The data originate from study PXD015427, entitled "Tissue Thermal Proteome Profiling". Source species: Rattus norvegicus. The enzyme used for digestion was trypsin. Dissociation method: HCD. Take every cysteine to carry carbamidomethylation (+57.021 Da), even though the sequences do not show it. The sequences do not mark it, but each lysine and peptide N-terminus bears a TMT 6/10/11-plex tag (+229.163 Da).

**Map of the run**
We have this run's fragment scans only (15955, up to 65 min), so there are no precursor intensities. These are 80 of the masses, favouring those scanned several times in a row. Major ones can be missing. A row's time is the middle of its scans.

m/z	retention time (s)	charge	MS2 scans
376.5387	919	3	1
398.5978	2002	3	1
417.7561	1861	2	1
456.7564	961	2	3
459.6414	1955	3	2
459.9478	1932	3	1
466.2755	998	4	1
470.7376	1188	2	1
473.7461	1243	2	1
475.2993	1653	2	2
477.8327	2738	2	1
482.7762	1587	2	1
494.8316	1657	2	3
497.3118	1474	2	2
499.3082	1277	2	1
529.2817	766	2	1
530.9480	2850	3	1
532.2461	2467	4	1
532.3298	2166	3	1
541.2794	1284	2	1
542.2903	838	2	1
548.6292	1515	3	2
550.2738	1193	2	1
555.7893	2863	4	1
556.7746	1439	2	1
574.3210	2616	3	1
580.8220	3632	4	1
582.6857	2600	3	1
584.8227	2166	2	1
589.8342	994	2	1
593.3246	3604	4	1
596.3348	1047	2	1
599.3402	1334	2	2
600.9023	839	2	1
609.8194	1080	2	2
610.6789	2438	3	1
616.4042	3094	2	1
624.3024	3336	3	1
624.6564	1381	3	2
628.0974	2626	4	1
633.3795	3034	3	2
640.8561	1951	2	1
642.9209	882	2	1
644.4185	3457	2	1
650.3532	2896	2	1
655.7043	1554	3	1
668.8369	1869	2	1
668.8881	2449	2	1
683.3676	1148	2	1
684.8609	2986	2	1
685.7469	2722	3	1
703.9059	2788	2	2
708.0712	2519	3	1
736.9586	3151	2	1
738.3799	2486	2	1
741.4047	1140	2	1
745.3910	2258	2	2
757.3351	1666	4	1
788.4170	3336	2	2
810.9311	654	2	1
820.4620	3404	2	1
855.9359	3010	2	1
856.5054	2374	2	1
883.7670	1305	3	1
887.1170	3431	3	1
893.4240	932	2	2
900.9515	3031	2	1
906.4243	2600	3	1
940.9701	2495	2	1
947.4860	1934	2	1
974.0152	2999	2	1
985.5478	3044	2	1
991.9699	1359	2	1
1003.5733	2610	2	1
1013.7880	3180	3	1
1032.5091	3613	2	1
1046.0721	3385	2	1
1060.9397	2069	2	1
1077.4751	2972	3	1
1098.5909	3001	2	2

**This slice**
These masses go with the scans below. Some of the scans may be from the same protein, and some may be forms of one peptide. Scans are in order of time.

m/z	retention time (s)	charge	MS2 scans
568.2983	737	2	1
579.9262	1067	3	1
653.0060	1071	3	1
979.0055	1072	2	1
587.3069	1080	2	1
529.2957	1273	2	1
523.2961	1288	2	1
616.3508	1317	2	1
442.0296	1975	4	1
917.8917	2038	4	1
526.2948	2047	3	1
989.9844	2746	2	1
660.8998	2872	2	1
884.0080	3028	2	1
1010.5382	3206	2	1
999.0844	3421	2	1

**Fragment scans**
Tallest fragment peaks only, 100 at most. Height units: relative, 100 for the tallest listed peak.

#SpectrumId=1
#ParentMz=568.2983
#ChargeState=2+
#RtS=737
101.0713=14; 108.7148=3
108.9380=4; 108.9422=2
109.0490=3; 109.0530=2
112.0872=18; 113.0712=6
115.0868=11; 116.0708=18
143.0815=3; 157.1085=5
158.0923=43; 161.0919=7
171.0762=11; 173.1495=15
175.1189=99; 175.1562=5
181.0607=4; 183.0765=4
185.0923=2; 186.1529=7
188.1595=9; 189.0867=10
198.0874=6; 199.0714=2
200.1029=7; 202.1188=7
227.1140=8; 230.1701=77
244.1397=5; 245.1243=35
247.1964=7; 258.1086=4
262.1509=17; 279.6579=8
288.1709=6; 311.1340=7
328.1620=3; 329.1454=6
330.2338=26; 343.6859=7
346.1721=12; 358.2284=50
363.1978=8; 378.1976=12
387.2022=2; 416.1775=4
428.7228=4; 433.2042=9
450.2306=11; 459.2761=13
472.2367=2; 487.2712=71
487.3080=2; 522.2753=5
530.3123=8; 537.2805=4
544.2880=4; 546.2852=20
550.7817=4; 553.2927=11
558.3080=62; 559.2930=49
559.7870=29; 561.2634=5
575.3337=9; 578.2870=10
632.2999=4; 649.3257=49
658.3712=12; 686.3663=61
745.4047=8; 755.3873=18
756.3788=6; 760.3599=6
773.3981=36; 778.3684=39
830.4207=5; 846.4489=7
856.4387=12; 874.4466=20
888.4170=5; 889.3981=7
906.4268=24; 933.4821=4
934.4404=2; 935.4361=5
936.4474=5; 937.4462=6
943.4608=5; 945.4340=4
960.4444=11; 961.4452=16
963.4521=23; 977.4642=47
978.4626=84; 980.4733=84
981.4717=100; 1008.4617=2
Ranked matches:
* QEAQSTSR (0.99)
Source protein: Nuclear mitotic apparatus protein 1 (Numa1, F1LW91)
Ion assignments: 175.12: y1, 262.15: y2, 363.20: y3, 450.23: y4, 578.29: y5, 649.33: y6, 778.37: y7, 358.23: b1, 487.27: b2, 558.31: b3, 686.37: b4, 773.40: b5, 874.45: b6, 157.11: y1-H2O, 158.09: y1-NH3, 244.14: y2-H2O, 245.12: y2-NH3, 346.17: y3-NH3, 433.20: y4-NH3, 561.26: y5-NH3, 632.30: y6-NH3, 760.36: y7-H2O, 755.39: b5-H2O, 756.38: b5-NH3, 856.44: b6-H2O, 943.46: b7-H2O, 330.23: a1, 459.28: a2, 530.31: a3, 658.37: a4, 745.40: a5, 846.45: a6, 559.29: precursor-H2O 2+, 559.79: precursor-NH3 2+, 161.09: internal ST-CO, 171.08: internal ST-H2O, 189.09: internal ST, 200.10: internal AQ, 311.13: internal EAQ-H2O, 329.15: internal EAQ, 416.18: internal EAQS, 101.07: imm. Q, 112.09: imm. R-NH3, 230.17: whole tag

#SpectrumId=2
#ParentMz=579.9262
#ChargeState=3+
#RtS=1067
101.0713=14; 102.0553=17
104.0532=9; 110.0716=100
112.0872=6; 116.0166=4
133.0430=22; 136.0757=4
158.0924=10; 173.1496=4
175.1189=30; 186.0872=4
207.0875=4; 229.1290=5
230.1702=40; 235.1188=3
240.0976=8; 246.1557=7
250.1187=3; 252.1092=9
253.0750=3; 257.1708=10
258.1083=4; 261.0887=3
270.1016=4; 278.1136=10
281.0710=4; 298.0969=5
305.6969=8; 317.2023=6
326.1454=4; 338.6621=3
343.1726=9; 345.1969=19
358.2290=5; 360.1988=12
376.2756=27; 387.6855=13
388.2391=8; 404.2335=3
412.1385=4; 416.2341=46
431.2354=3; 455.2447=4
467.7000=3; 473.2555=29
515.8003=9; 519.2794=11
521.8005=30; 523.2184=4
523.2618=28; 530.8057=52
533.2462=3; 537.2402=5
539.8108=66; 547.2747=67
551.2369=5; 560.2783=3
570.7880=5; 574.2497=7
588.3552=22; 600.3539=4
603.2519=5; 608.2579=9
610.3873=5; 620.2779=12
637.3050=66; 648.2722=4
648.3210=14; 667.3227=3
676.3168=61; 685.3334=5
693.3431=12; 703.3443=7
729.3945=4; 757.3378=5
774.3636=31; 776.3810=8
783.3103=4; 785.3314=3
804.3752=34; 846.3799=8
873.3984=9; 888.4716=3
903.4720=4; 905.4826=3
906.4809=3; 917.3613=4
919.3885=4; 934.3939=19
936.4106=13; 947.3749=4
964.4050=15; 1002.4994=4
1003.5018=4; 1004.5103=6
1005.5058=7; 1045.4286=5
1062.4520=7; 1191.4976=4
Ranked matches:
* DAMEQCHNYNAR (0.99)
Source protein: Double PHD fingers 2 (Dpf2, A0ABK0LDI8)
Ion assignments: 175.12: y1, 246.16: y2, 360.20: y3, 523.26: y4, 637.31: y5, 774.36: y6, 387.69: y6 2+, 934.39: y7, 467.70: y7 2+, 1062.45: y8, 1191.50: y9, 345.20: b1, 416.23: b2, 547.27: b3, 676.32: b4, 804.38: b5, 964.41: b6, 551.24: b7 2+, 608.26: b8 2+, 158.09: y1-NH3, 229.13: y2-NH3, 343.17: y3-NH3, 620.28: y5-NH3, 757.34: y6-NH3, 917.36: y7-NH3, 1045.43: y8-NH3, 523.22: y8-NH3 2+, 947.37: b6-NH3, 317.20: a1, 388.24: a2, 519.28: a3, 648.32: a4, 776.38: a5, 936.41: a6, 574.25: precursor-NH3 3+, 186.09: internal NA, 240.10: internal EQ-H2O, 250.12: internal NY-CO, 252.11: internal HN, 258.11: internal EQ, 261.09: internal ME, 270.10: internal CH-CO, 278.11: internal NY, 298.10: internal CH, 412.14: internal CHN, 101.07: imm. Q, 102.06: imm. E, 104.05: imm. M, 110.07: imm. H, 112.09: imm. R-NH3, 133.04: imm. C(cam), 136.08: imm. Y, 230.17: whole tag

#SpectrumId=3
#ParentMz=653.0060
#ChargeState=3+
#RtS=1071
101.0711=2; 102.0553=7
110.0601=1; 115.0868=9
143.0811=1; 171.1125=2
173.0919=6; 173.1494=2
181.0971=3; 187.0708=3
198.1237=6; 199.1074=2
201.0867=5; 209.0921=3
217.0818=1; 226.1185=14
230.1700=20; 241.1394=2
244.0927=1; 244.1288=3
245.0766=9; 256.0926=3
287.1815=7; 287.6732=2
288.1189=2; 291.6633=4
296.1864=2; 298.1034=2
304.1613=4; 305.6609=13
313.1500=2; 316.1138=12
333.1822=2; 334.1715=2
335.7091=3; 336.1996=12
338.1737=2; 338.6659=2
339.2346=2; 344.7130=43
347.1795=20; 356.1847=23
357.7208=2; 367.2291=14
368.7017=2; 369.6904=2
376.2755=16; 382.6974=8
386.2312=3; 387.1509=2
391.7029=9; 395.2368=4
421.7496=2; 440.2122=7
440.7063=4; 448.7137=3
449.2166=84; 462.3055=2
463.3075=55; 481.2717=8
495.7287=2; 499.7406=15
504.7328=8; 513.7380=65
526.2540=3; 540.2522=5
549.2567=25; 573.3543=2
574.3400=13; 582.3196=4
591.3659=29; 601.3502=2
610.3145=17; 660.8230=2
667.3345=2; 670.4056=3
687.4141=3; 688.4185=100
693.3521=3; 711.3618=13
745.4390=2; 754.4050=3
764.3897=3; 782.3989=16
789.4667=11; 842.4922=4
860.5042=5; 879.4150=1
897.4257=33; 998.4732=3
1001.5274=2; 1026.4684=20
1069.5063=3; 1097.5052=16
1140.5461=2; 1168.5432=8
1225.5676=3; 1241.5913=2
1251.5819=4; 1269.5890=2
Ranked matches:
* HNETADEAATPQSK (0.99)
Source protein: Nucleolar and coiled-body phosphoprotein 1 (Nolc1, P41777)
Ion assignments: 376.28: y1, 463.31: y2, 591.37: y3, 296.19: y3 2+, 688.42: y4, 344.71: y4 2+, 789.47: y5, 395.24: y5 2+, 860.50: y6, 367.23: b1, 481.27: b2, 241.14: b2 2+, 610.31: b3, 305.66: b3 2+, 711.36: b4, 356.18: b4 2+, 782.40: b5, 391.70: b5 2+, 897.43: b6, 449.22: b6 2+, 1026.47: b7, 513.74: b7 2+, 1097.51: b8, 549.26: b8 2+, 1168.54: b9, 1269.59: b10, 573.35: y3-H2O, 574.34: y3-NH3, 287.18: y3-H2O 2+, 287.67: y3-NH3 2+, 670.41: y4-H2O, 335.71: y4-H2O 2+, 336.20: y4-NH3 2+, 386.23: y5-H2O 2+, 842.49: y6-H2O, 421.75: y6-H2O 2+, 693.35: b4-H2O, 347.18: b4-H2O 2+, 764.39: b5-H2O, 382.70: b5-H2O 2+, 879.42: b6-H2O, 440.21: b6-H2O 2+, 440.71: b6-NH3 2+, 504.73: b7-H2O 2+, 540.25: b8-H2O 2+, 1251.58: b10-H2O, 339.23: a1, 582.32: a3, 754.41: a5, 998.47: a7, 1069.51: a8, 1140.55: a9, 1241.59: a10, 115.09: internal AA-CO, 143.08: internal AA, 171.11: internal TP-CO, 173.09: internal TA, 181.10: internal TP-H2O, 187.07: internal AD, 198.12: internal PQ-CO, 199.11: internal TP, 201.09: internal EA, 217.08: internal DE-CO, 226.12: internal PQ, 244.09: internal NE, 244.13: internal AAT, 245.08: internal DE, 288.12: internal TAD, 298.10: internal ADE-H2O, 313.15: internal PQS, 316.11: internal ADE, 387.15: internal ADEA, 101.07: imm. Q, 102.06: imm. E, 230.17: whole tag

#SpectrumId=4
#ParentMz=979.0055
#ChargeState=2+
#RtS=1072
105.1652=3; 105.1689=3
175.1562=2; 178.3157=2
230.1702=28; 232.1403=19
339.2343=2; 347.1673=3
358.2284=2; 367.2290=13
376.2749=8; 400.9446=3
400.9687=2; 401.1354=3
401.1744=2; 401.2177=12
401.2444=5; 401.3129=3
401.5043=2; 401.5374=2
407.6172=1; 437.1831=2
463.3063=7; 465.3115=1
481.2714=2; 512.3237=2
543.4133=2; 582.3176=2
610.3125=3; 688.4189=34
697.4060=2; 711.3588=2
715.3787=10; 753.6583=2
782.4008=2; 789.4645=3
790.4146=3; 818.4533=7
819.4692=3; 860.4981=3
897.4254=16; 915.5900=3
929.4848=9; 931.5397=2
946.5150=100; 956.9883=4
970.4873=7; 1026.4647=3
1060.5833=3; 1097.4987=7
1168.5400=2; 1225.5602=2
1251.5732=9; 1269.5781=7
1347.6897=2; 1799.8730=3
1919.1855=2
Same neutral mass as scan 3, at another charge and at about the same time. Recurring here: that scan's b8, b9, b10, y1, y2, y4, y5 and y6.
Ranked matches:
* HNETADEAATPQSK (0.99)
Source protein: Nucleolar and coiled-body phosphoprotein 1 (Nolc1, P41777)
Ion assignments: 376.27: y1, 463.31: y2, 688.42: y4, 789.46: y5, 860.50: y6, 931.54: y7, 1060.58: y8, 1347.69: y11, 367.23: b1, 481.27: b2, 610.31: b3, 711.36: b4, 782.40: b5, 897.43: b6, 1026.46: b7, 1097.50: b8, 1168.54: b9, 1269.58: b10, 1251.57: b10-H2O, 339.23: a1, 582.32: a3, 970.49: precursor-NH3 2+, 230.17: whole tag

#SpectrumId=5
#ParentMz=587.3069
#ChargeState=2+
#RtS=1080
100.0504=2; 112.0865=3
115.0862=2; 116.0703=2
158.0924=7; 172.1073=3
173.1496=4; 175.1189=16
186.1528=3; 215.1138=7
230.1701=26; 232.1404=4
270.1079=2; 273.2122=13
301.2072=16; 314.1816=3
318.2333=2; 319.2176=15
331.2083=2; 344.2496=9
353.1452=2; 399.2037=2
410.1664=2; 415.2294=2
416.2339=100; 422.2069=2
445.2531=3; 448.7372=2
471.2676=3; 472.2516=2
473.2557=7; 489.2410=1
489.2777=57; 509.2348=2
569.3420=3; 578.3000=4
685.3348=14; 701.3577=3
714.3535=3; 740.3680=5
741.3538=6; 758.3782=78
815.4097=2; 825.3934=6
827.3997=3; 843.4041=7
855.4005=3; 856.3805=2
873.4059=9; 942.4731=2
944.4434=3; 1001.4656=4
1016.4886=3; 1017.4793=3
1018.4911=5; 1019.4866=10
Ranked matches:
* AN[+0.9840]GPDGTVGR (0.99)
Source protein: Ras-related protein Rab-27A (Rab27a, P23640)
Ion assignments: 175.12: y1, 232.14: y2, 331.21: y3, 489.28: y5, 701.36: y7, 758.38: y8, 873.41: y9, 301.21: b1, 416.23: b2, 473.26: b3, 685.33: b5, 843.40: b7, 942.47: b8, 158.09: y1-NH3, 215.11: y2-NH3, 314.18: y3-NH3, 415.23: y4-NH3, 471.27: y5-H2O, 472.25: y5-NH3, 740.37: y8-H2O, 741.35: y8-NH3, 855.40: y9-H2O, 856.38: y9-NH3, 399.20: b2-NH3, 825.39: b7-H2O, 273.21: a1, 815.41: a7, 578.30: precursor-H2O 2+, 270.11: internal N[+0.9840]GP, 112.09: imm. R-NH3, 230.17: whole tag

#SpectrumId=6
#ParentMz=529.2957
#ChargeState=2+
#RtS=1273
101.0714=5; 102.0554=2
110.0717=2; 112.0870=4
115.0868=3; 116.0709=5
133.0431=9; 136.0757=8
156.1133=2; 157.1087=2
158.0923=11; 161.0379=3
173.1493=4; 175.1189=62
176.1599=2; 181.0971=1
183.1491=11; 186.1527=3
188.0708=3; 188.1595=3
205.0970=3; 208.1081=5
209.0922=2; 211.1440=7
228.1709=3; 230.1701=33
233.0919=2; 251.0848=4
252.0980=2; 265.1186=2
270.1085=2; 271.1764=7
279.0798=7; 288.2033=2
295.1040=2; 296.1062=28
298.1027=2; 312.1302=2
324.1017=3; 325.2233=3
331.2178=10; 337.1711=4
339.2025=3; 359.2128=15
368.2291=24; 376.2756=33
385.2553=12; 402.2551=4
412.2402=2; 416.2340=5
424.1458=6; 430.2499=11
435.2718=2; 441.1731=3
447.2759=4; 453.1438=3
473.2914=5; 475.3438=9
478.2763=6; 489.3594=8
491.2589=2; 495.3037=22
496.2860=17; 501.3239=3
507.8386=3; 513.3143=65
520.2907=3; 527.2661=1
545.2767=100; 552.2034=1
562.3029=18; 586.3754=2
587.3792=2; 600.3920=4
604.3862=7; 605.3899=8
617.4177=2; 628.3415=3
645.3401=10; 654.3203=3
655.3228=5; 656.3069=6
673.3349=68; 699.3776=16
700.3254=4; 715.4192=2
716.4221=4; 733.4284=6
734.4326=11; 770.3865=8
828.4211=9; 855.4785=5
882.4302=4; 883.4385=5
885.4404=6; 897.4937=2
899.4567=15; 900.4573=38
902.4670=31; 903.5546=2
Ranked matches:
* EADQPLR (0.99)
Source protein: DDB1 and CUL4 associated factor 1 (Dcaf1, A0ABK0LL35)
Ion assignments: 175.12: y1, 288.20: y2, 385.26: y3, 513.31: y4, 628.34: y5, 699.38: y6, 359.21: b1, 430.25: b2, 545.28: b3, 673.33: b4, 770.39: b5, 157.11: y1-H2O, 158.09: y1-NH3, 271.18: y2-NH3, 368.23: y3-NH3, 495.30: y4-H2O, 496.29: y4-NH3, 412.24: b2-H2O, 527.27: b3-H2O, 655.32: b4-H2O, 656.31: b4-NH3, 331.22: a1, 402.26: a2, 645.34: a4, 520.29: precursor-H2O 2+, 183.15: internal PL-CO, 211.14: internal PL, 339.20: internal QPL, 101.07: imm. Q, 102.06: imm. E, 112.09: imm. R-NH3, 230.17: whole tag

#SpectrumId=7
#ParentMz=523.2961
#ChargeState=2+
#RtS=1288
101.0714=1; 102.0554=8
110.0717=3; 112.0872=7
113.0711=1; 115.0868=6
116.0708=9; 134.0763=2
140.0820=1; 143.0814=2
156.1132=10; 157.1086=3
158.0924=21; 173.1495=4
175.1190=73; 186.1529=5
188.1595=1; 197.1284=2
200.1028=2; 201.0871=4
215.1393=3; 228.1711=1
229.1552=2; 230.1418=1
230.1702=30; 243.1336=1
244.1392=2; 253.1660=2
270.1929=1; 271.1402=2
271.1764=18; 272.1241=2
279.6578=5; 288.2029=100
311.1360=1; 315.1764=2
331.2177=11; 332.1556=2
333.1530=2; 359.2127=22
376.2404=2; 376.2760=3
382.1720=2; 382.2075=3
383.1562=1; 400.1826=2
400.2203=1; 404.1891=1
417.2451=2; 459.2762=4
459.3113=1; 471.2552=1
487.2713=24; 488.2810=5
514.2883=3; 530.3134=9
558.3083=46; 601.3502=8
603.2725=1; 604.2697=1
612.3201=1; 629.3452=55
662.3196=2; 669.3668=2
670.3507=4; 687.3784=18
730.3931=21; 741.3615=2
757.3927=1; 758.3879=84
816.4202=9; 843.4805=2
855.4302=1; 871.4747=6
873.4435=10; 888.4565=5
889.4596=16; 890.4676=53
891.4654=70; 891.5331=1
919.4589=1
Ranked matches:
* EQAAELR (0.99)
Source protein: 26S proteasome non-ATPase regulatory subunit 5 (Psmd5, G3V8G2)
Ion assignments: 175.12: y1, 288.20: y2, 417.25: y3, 488.28: y4, 687.38: y6, 359.21: b1, 487.27: b2, 558.31: b3, 629.35: b4, 758.39: b5, 871.47: b6, 157.11: y1-H2O, 158.09: y1-NH3, 270.19: y2-H2O, 271.18: y2-NH3, 400.22: y3-NH3, 471.26: y4-NH3, 669.37: y6-H2O, 670.35: y6-NH3, 612.32: b4-NH3, 741.36: b5-NH3, 331.22: a1, 459.28: a2, 530.31: a3, 601.35: a4, 730.39: a5, 843.48: a6, 514.29: precursor-H2O 2+, 115.09: internal AA-CO, 143.08: internal AA, 200.10: internal QA, 201.09: internal AE, 215.14: internal EL-CO, 243.13: internal EL, 271.14: internal QAA, 272.12: internal AAE, 400.18: internal QAAE, 101.07: imm. Q, 102.06: imm. E, 112.09: imm. R-NH3, 230.17: whole tag

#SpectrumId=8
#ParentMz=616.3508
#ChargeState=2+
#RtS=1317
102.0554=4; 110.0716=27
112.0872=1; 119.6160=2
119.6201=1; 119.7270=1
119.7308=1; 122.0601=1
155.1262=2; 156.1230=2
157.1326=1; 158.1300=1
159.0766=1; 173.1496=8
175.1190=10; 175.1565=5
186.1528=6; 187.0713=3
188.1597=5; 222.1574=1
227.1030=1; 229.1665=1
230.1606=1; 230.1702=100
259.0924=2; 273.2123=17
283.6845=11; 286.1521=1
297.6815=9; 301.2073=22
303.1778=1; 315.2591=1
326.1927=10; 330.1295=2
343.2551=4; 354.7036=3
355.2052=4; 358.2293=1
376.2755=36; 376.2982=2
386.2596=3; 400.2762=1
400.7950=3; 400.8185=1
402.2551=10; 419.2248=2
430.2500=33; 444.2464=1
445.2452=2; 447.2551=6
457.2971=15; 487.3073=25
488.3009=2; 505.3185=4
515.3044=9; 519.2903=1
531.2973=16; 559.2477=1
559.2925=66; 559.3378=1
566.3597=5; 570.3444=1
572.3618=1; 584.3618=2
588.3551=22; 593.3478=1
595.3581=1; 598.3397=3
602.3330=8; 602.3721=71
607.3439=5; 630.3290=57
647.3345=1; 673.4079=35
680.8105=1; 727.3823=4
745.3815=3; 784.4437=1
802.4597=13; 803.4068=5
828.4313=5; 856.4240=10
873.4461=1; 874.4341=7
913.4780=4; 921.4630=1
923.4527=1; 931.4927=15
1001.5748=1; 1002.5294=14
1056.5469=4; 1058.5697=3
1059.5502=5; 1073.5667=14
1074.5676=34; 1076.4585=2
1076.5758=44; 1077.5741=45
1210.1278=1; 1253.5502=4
Ranked matches:
* AEEAPEK (0.99)
Source protein: Serine/threonine-protein phosphatase 1 regulatory subunit 10 (Ppp1r10, O55000)
Ion assignments: 376.28: y1, 505.32: y2, 602.37: y3, 673.41: y4, 931.49: y6, 301.21: b1, 430.25: b2, 559.29: b3, 630.33: b4, 727.38: b5, 856.42: b6, 487.31: y2-H2O, 584.36: y3-H2O, 784.44: y5-H2O, 913.48: y6-H2O, 273.21: a1, 402.26: a2, 531.30: a3, 602.33: a4, 828.43: a6, 607.34: precursor-H2O 2+, 227.10: internal PE, 259.09: internal EE, 330.13: internal EEA, 102.06: imm. E, 230.17: whole tag

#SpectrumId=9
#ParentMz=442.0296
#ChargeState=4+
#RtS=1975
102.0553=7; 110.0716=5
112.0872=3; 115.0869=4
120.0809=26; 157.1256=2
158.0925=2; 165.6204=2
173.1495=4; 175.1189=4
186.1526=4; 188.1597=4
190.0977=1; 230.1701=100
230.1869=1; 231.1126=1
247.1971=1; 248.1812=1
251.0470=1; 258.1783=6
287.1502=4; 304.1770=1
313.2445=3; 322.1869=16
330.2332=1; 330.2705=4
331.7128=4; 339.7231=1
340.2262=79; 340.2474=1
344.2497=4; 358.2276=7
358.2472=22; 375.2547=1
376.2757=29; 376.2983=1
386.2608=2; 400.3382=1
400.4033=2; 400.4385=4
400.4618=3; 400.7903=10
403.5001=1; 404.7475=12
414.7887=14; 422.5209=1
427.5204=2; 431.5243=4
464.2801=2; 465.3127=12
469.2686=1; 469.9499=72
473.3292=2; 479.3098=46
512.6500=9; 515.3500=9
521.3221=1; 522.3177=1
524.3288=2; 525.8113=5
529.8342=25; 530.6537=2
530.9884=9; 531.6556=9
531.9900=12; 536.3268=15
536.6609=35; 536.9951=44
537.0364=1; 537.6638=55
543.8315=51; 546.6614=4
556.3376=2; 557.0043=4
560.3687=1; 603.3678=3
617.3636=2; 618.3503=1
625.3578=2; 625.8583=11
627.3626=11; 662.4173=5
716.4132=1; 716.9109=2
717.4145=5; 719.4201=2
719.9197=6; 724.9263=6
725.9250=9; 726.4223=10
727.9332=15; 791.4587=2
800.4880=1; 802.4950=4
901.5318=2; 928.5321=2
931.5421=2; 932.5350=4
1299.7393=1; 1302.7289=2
Ranked matches:
* QKLEEFRK (0.99)
Source protein: SURP and G-patch domain-containing protein 1 (Sugp1, Q68FU8)
Ion assignments: 376.28: y1, 340.23: y3 2+, 404.75: y4 2+, 469.27: y5 2+, 525.81: y6 2+, 358.23: b1, 358.25: b2 2+, 414.79: b3 2+, 479.31: b4 2+, 543.83: b5 2+, 617.36: b6 2+, 515.35: y2-NH3, 258.18: y2-NH3 2+, 662.42: y3-NH3, 331.71: y3-NH3 2+, 791.46: y4-NH3, 330.23: a1, 102.06: imm. E, 112.09: imm. R-NH3, 120.08: imm. F, 230.17: whole tag

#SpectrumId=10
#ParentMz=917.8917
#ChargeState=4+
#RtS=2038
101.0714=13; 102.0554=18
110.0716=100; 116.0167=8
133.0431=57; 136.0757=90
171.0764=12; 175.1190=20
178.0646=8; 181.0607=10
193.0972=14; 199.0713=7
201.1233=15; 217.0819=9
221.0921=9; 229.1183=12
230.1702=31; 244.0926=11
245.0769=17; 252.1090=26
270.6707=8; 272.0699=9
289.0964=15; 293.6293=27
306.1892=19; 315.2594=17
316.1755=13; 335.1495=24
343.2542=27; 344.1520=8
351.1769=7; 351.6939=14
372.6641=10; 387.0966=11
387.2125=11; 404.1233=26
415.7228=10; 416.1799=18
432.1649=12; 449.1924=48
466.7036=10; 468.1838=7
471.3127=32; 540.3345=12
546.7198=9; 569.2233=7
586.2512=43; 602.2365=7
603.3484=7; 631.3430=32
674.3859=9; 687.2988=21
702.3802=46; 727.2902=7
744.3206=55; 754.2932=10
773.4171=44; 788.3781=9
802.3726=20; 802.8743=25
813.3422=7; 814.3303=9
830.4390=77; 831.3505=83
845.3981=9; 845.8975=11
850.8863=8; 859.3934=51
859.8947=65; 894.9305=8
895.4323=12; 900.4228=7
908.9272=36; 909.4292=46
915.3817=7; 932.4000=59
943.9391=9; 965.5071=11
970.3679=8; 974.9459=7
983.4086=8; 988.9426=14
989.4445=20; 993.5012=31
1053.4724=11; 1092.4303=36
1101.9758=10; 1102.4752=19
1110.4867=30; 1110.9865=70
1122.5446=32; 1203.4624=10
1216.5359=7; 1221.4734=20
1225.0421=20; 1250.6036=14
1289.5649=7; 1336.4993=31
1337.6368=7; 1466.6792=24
Ranked matches:
* IQCAAGYEQSEHNVCQDIDECTSGTHNCR (0.99)
Source protein: EGF-containing fibulin-like extracellular matrix protein 1 (Efemp1, O35568)
Ion assignments: 175.12: y1, 335.15: y2, 449.19: y3, 586.25: y4, 293.63: y4 2+, 687.30: y5, 344.15: y5 2+, 744.32: y6, 372.66: y6 2+, 831.35: y7, 416.18: y7 2+, 932.40: y8, 466.70: y8 2+, 1092.43: y9, 546.72: y9 2+, 1221.47: y10, 1336.50: y11, 343.25: b1, 471.31: b2, 631.34: b3, 702.38: b4, 773.42: b5, 830.44: b6, 993.50: b7, 1122.54: b8, 1250.60: b9, 1337.64: b10, 1466.68: b11, 802.37: b12 2+, 859.39: b13 2+, 908.93: b14 2+, 988.94: b15 2+, 1110.49: b17 2+, 432.16: y3-NH3, 569.22: y4-NH3, 727.29: y6-NH3, 813.34: y7-H2O, 814.33: y7-NH3, 915.38: y8-NH3, 1203.46: y10-H2O, 602.24: y10-H2O 2+, 850.89: b13-NH3 2+, 900.42: b14-NH3 2+, 1101.98: b17-NH3 2+, 315.26: a1, 603.35: a3, 674.39: a4, 965.51: a7, 193.10: internal GY-CO, 199.07: internal SE-H2O, 201.12: internal DI-CO, 217.08: internal SE, 221.09: internal GY, 229.12: internal DI, 244.09: internal QD, 245.08: internal DE, 252.11: internal HN, 289.10: internal QC, 351.18: internal HNV, 404.12: internal CQD, 468.18: internal SEHN, 101.07: imm. Q, 102.06: imm. E, 110.07: imm. H, 133.04: imm. C(cam), 136.08: imm. Y, 230.17: whole tag, 802.87: b12 2+ isotope, 859.89: b13 2+ isotope, 909.43: b14 2+ isotope, 989.44: b15 2+ isotope, 1102.48: b17-NH3 2+ isotope, 1110.99: b17 2+ isotope

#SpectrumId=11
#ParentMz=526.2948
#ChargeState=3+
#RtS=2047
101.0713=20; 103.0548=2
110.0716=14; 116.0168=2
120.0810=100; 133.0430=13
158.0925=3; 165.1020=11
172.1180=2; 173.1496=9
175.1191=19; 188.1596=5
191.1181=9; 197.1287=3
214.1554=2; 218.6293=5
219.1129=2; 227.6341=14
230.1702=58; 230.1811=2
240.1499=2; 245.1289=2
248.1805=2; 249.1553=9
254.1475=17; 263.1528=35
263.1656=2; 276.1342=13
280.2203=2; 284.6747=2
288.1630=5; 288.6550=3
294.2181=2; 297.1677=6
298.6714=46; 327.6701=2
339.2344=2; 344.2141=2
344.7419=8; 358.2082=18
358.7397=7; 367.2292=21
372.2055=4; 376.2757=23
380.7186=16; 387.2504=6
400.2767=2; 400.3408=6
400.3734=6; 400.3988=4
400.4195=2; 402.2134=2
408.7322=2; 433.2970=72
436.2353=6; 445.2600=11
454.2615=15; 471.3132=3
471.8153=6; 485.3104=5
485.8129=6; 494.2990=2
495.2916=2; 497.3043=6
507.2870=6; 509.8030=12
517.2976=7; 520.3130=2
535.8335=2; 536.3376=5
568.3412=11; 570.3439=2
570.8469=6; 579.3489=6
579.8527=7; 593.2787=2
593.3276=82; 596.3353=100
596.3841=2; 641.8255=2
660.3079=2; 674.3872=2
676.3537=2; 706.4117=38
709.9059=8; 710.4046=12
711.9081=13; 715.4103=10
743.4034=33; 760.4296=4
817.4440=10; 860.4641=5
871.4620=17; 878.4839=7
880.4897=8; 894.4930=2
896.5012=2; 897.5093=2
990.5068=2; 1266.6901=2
Ranked matches:
* HSAAFQLCGK (0.99)
Source protein: E3 ubiquitin-protein ligase (Ubr1, D5MTG9)
Ion assignments: 376.28: y1, 433.30: y2, 593.33: y3, 297.17: y3 2+, 706.41: y4, 367.23: b1, 454.26: b2, 227.63: b2 2+, 263.15: b3 2+, 596.34: b4, 298.67: b4 2+, 743.40: b5, 372.21: b5 2+, 871.46: b6, 436.24: b6 2+, 288.66: y3-NH3 2+, 817.44: y5-NH3, 218.63: b2-H2O 2+, 507.29: b3-H2O, 254.15: b3-H2O 2+, 339.23: a1, 497.30: a3, 568.34: a4, 715.41: a5, 191.12: internal AF-CO, 219.11: internal AF, 276.13: internal FQ, 101.07: imm. Q, 110.07: imm. H, 120.08: imm. F, 133.04: imm. C(cam), 230.17: whole tag

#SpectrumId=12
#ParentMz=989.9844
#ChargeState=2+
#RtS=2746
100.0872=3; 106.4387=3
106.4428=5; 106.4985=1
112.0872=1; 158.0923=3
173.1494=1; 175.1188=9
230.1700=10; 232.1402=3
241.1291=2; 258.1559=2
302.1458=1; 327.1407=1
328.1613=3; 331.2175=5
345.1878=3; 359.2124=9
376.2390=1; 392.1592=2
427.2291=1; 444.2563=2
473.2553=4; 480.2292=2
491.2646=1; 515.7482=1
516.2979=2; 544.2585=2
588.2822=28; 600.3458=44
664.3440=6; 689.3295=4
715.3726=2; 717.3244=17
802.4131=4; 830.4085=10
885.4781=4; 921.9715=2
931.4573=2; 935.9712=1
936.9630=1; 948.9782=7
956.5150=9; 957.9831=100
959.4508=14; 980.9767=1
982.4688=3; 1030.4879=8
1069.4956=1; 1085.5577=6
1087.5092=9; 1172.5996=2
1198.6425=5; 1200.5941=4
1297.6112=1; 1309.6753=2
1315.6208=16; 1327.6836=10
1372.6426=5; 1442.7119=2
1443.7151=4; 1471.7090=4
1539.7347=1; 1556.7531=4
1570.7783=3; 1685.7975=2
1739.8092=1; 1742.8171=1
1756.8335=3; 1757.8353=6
Ranked matches:
* ENDEIEAGIDGVVSM[+15.9949]R (0.99)
Source protein: Oxaloacetate tautomerase FAHD1, mitochondrial (Fahd1, Q6AYQ8)
Ion assignments: 175.12: y1, 664.34: y6, 359.21: b1, 473.26: b2, 588.28: b3, 717.32: b4, 830.41: b5, 959.45: b6, 1030.49: b7, 1087.51: b8, 1200.59: b9, 1315.62: b10, 1372.64: b11, 1471.71: b12, 1570.78: b13, 158.09: y1-NH3, 258.16: y2-CH4SO, 345.19: y3-CH4SO, 392.16: y3-NH3, 444.26: y4-CH4SO, 600.35: y6-CH4SO, 715.37: y7-CH4SO, 885.48: y9-CH4SO, 931.46: y9-H2O, 956.52: y10-CH4SO, 1085.56: y11-CH4SO, 1198.64: y12-CH4SO, 1327.68: y13-CH4SO, 1442.71: y14-CH4SO, 1556.75: y15-CH4SO, 1069.50: b8-H2O, 1297.61: b10-H2O, 331.22: a1, 689.33: a4, 802.41: a5, 1172.60: a9, 1443.72: a12, 957.98: precursor-CH4SO 2+, 980.98: precursor-H2O 2+, 112.09: imm. R-NH3, 230.17: whole tag

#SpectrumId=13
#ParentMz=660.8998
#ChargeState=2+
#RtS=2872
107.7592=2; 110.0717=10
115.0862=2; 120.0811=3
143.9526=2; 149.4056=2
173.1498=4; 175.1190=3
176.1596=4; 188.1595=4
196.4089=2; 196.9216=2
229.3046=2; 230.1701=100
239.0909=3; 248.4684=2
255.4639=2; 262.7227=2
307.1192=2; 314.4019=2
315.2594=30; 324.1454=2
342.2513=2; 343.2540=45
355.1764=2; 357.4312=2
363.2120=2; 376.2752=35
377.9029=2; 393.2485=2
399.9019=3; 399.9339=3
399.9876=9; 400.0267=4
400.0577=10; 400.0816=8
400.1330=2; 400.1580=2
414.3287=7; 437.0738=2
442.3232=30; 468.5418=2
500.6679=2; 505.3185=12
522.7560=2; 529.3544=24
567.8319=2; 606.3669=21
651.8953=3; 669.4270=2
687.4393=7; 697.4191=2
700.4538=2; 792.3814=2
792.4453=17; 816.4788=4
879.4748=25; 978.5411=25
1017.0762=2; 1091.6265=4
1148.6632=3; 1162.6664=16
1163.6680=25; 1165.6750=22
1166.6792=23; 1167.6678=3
Ranked matches:
* IVSWTEK (0.99)
Source protein: Mast cell carboxypeptidase A (Cpa3, P21961)
Ion assignments: 376.28: y1, 505.32: y2, 606.37: y3, 792.45: y4, 879.47: y5, 978.54: y6, 343.25: b1, 442.32: b2, 529.35: b3, 816.48: b5, 697.42: b4-H2O, 315.26: a1, 414.33: a2, 651.90: precursor-H2O 2+, 230.17: whole tag

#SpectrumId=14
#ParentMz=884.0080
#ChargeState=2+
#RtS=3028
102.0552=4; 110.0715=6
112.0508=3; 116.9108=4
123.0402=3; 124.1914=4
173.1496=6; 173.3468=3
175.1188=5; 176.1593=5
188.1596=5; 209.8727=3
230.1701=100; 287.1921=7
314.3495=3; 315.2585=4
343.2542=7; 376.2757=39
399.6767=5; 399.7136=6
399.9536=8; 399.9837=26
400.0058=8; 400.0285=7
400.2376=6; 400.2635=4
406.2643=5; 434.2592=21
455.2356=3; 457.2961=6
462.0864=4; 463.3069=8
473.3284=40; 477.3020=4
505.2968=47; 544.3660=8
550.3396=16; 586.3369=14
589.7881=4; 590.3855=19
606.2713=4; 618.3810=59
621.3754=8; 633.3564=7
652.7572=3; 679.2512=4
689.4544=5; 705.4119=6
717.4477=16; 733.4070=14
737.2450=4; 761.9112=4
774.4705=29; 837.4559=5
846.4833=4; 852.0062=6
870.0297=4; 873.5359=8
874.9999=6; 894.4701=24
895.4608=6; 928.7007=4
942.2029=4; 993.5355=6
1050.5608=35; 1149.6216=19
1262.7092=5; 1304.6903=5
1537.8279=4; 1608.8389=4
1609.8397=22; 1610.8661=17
Ranked matches:
* GFALVGVGSEASSK (0.99)
Source protein: Cleavage and polyadenylation specificity factor subunit 6 (Cpsf6, A6IGS9)
Ion assignments: 376.28: y1, 463.31: y2, 550.34: y3, 621.38: y4, 837.46: y6, 894.47: y7, 993.54: y8, 1050.56: y9, 1149.62: y10, 1262.71: y11, 287.19: b1, 434.26: b2, 505.30: b3, 618.38: b4, 717.45: b5, 774.47: b6, 873.54: b7, 1304.69: b12, 406.26: a2, 477.30: a3, 590.39: a4, 689.45: a5, 875.00: precursor-H2O 2+, 102.06: imm. E, 230.17: whole tag

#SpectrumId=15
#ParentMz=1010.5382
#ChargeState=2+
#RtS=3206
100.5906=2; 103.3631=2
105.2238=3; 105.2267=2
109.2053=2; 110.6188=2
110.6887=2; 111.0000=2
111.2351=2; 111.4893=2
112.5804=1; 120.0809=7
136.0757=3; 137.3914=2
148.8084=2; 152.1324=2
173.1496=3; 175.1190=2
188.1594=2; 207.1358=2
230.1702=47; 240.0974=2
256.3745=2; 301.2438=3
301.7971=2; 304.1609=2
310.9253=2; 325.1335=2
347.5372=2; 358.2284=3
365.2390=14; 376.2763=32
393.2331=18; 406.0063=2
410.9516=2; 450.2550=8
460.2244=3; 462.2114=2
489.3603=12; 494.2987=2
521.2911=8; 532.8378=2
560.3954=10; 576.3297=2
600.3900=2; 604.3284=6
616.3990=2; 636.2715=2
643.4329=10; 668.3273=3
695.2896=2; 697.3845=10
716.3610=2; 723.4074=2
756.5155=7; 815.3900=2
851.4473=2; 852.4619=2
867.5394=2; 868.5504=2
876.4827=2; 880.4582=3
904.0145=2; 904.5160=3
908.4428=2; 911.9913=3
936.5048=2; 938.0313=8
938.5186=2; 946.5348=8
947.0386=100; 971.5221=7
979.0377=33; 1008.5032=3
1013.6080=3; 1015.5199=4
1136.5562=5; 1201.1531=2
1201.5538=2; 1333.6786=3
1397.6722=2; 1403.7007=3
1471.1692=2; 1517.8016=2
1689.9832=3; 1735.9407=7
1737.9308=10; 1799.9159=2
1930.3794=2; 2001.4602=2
Ranked matches:
* YGAM[+15.9949]FQEQLM[+15.9949]ALK (0.99)
Source protein: Nuclear mitotic apparatus protein 1 (Numa1, F1LW91)
Ion assignments: 376.28: y1, 489.36: y2, 560.40: y3, 393.23: b1, 450.26: b2, 521.29: b3, 668.33: b4, 815.39: b5, 643.43: y4-CH4SO, 756.52: y5-CH4SO, 604.33: b4-CH4SO, 1008.50: b7-CH4SO, 1136.56: b8-CH4SO, 365.24: a1, 460.22: internal QLM[+15.9949]A, 120.08: imm. F, 136.08: imm. Y, 230.17: whole tag

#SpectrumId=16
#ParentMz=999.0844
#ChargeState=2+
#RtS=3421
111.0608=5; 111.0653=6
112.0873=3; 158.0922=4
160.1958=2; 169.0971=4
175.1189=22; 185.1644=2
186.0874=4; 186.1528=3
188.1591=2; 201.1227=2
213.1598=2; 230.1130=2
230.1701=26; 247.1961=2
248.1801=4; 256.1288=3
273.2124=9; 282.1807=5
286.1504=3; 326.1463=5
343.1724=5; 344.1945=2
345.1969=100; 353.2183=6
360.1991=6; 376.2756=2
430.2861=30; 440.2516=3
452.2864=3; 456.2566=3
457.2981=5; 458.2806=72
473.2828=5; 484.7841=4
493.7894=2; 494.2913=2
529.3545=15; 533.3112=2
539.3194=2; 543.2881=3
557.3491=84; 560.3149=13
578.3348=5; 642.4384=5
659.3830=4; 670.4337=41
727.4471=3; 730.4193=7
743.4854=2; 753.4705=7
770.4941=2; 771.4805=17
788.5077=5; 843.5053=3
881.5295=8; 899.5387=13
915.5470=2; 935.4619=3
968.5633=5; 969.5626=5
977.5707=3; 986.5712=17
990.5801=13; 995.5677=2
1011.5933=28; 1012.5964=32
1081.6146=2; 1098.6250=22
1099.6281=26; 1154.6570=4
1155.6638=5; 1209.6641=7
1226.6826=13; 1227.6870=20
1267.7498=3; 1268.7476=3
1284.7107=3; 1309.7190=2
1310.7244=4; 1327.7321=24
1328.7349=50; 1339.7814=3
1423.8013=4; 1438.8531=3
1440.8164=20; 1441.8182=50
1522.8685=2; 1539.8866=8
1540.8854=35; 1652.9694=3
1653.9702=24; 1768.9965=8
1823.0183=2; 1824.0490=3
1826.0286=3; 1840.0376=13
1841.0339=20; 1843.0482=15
Ranked matches:
* DIVLTQSPALAVSLGQR (0.99)
Source protein: RCG64259 (rCG_64259, A6KMY7)
Ion assignments: 175.12: y1, 360.20: y3, 473.28: y4, 560.31: y5, 659.38: y6, 730.42: y7, 843.51: y8, 1011.59: y10, 1098.63: y11, 1226.68: y12, 1327.73: y13, 1440.82: y14, 1539.89: y15, 1652.97: y16, 345.20: b1, 458.28: b2, 557.35: b3, 670.43: b4, 771.48: b5, 899.54: b6, 986.57: b7, 1154.66: b9, 1267.75: b10, 158.09: y1-NH3, 286.15: y2-NH3, 343.17: y3-NH3, 456.26: y4-NH3, 543.29: y5-NH3, 1209.66: y12-NH3, 1309.72: y13-H2O, 1423.80: y14-NH3, 1522.87: y15-NH3, 753.47: b5-H2O, 881.53: b6-H2O, 968.56: b7-H2O, 430.29: a2, 529.35: a3, 642.44: a4, 743.49: a5, 169.10: internal PA, 185.16: internal IV-CO, 186.09: internal GQ, 201.12: internal SL, 213.16: internal IV, 230.11: internal TQ, 256.13: internal SPA, 282.18: internal PAL, 353.22: internal PALA, 452.29: internal PALAV, 539.32: internal PALAVS, 112.09: imm. R-NH3, 230.17: whole tag, 969.56: b7-H2O isotope, 1012.60: y10 isotope, 1099.63: y11 isotope, 1155.66: b9 isotope, 1227.69: y12 isotope, 1268.75: b10 isotope

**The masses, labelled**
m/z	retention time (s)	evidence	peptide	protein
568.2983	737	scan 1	QEAQSTSR	Numa1
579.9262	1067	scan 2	DAMEQCHNYNAR	Dpf2
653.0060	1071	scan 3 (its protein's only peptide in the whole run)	HNETADEAATPQSK	Nolc1 (rests on one peptide)
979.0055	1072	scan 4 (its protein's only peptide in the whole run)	HNETADEAATPQSK	Nolc1 (rests on one peptide)
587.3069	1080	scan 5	AN[+0.9840]GPDGTVGR	Rab27a
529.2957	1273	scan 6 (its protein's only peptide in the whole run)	EADQPLR	Dcaf1 (rests on one peptide)
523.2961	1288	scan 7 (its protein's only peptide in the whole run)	EQAAELR	Psmd5 (rests on one peptide)
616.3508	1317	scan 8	AEEAPEK	Ppp1r10
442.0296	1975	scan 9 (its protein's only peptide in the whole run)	QKLEEFRK	Sugp1 (rests on one peptide)
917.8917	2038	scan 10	IQCAAGYEQSEHNVCQDIDECTSGTHNCR	Efemp1
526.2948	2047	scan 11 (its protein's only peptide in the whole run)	HSAAFQLCGK	Ubr1 (rests on one peptide)
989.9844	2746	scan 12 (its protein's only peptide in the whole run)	ENDEIEAGIDGVVSM[+15.9949]R	Fahd1 (rests on one peptide)
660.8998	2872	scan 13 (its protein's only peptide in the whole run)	IVSWTEK	Cpa3 (rests on one peptide)
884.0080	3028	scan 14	GFALVGVGSEASSK	Cpsf6
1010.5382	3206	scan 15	YGAM[+15.9949]FQEQLM[+15.9949]ALK	Numa1
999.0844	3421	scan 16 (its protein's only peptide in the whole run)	DIVLTQSPALAVSLGQR	RCG64259 (A6KMY7) (rests on one peptide)

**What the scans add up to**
- Scans 1 and 15: 2 peptides of Nuclear mitotic apparatus protein 1 (Numa1, F1LW91). These scans cover residues 821-833 and 1490-1497 of its 2106 residues.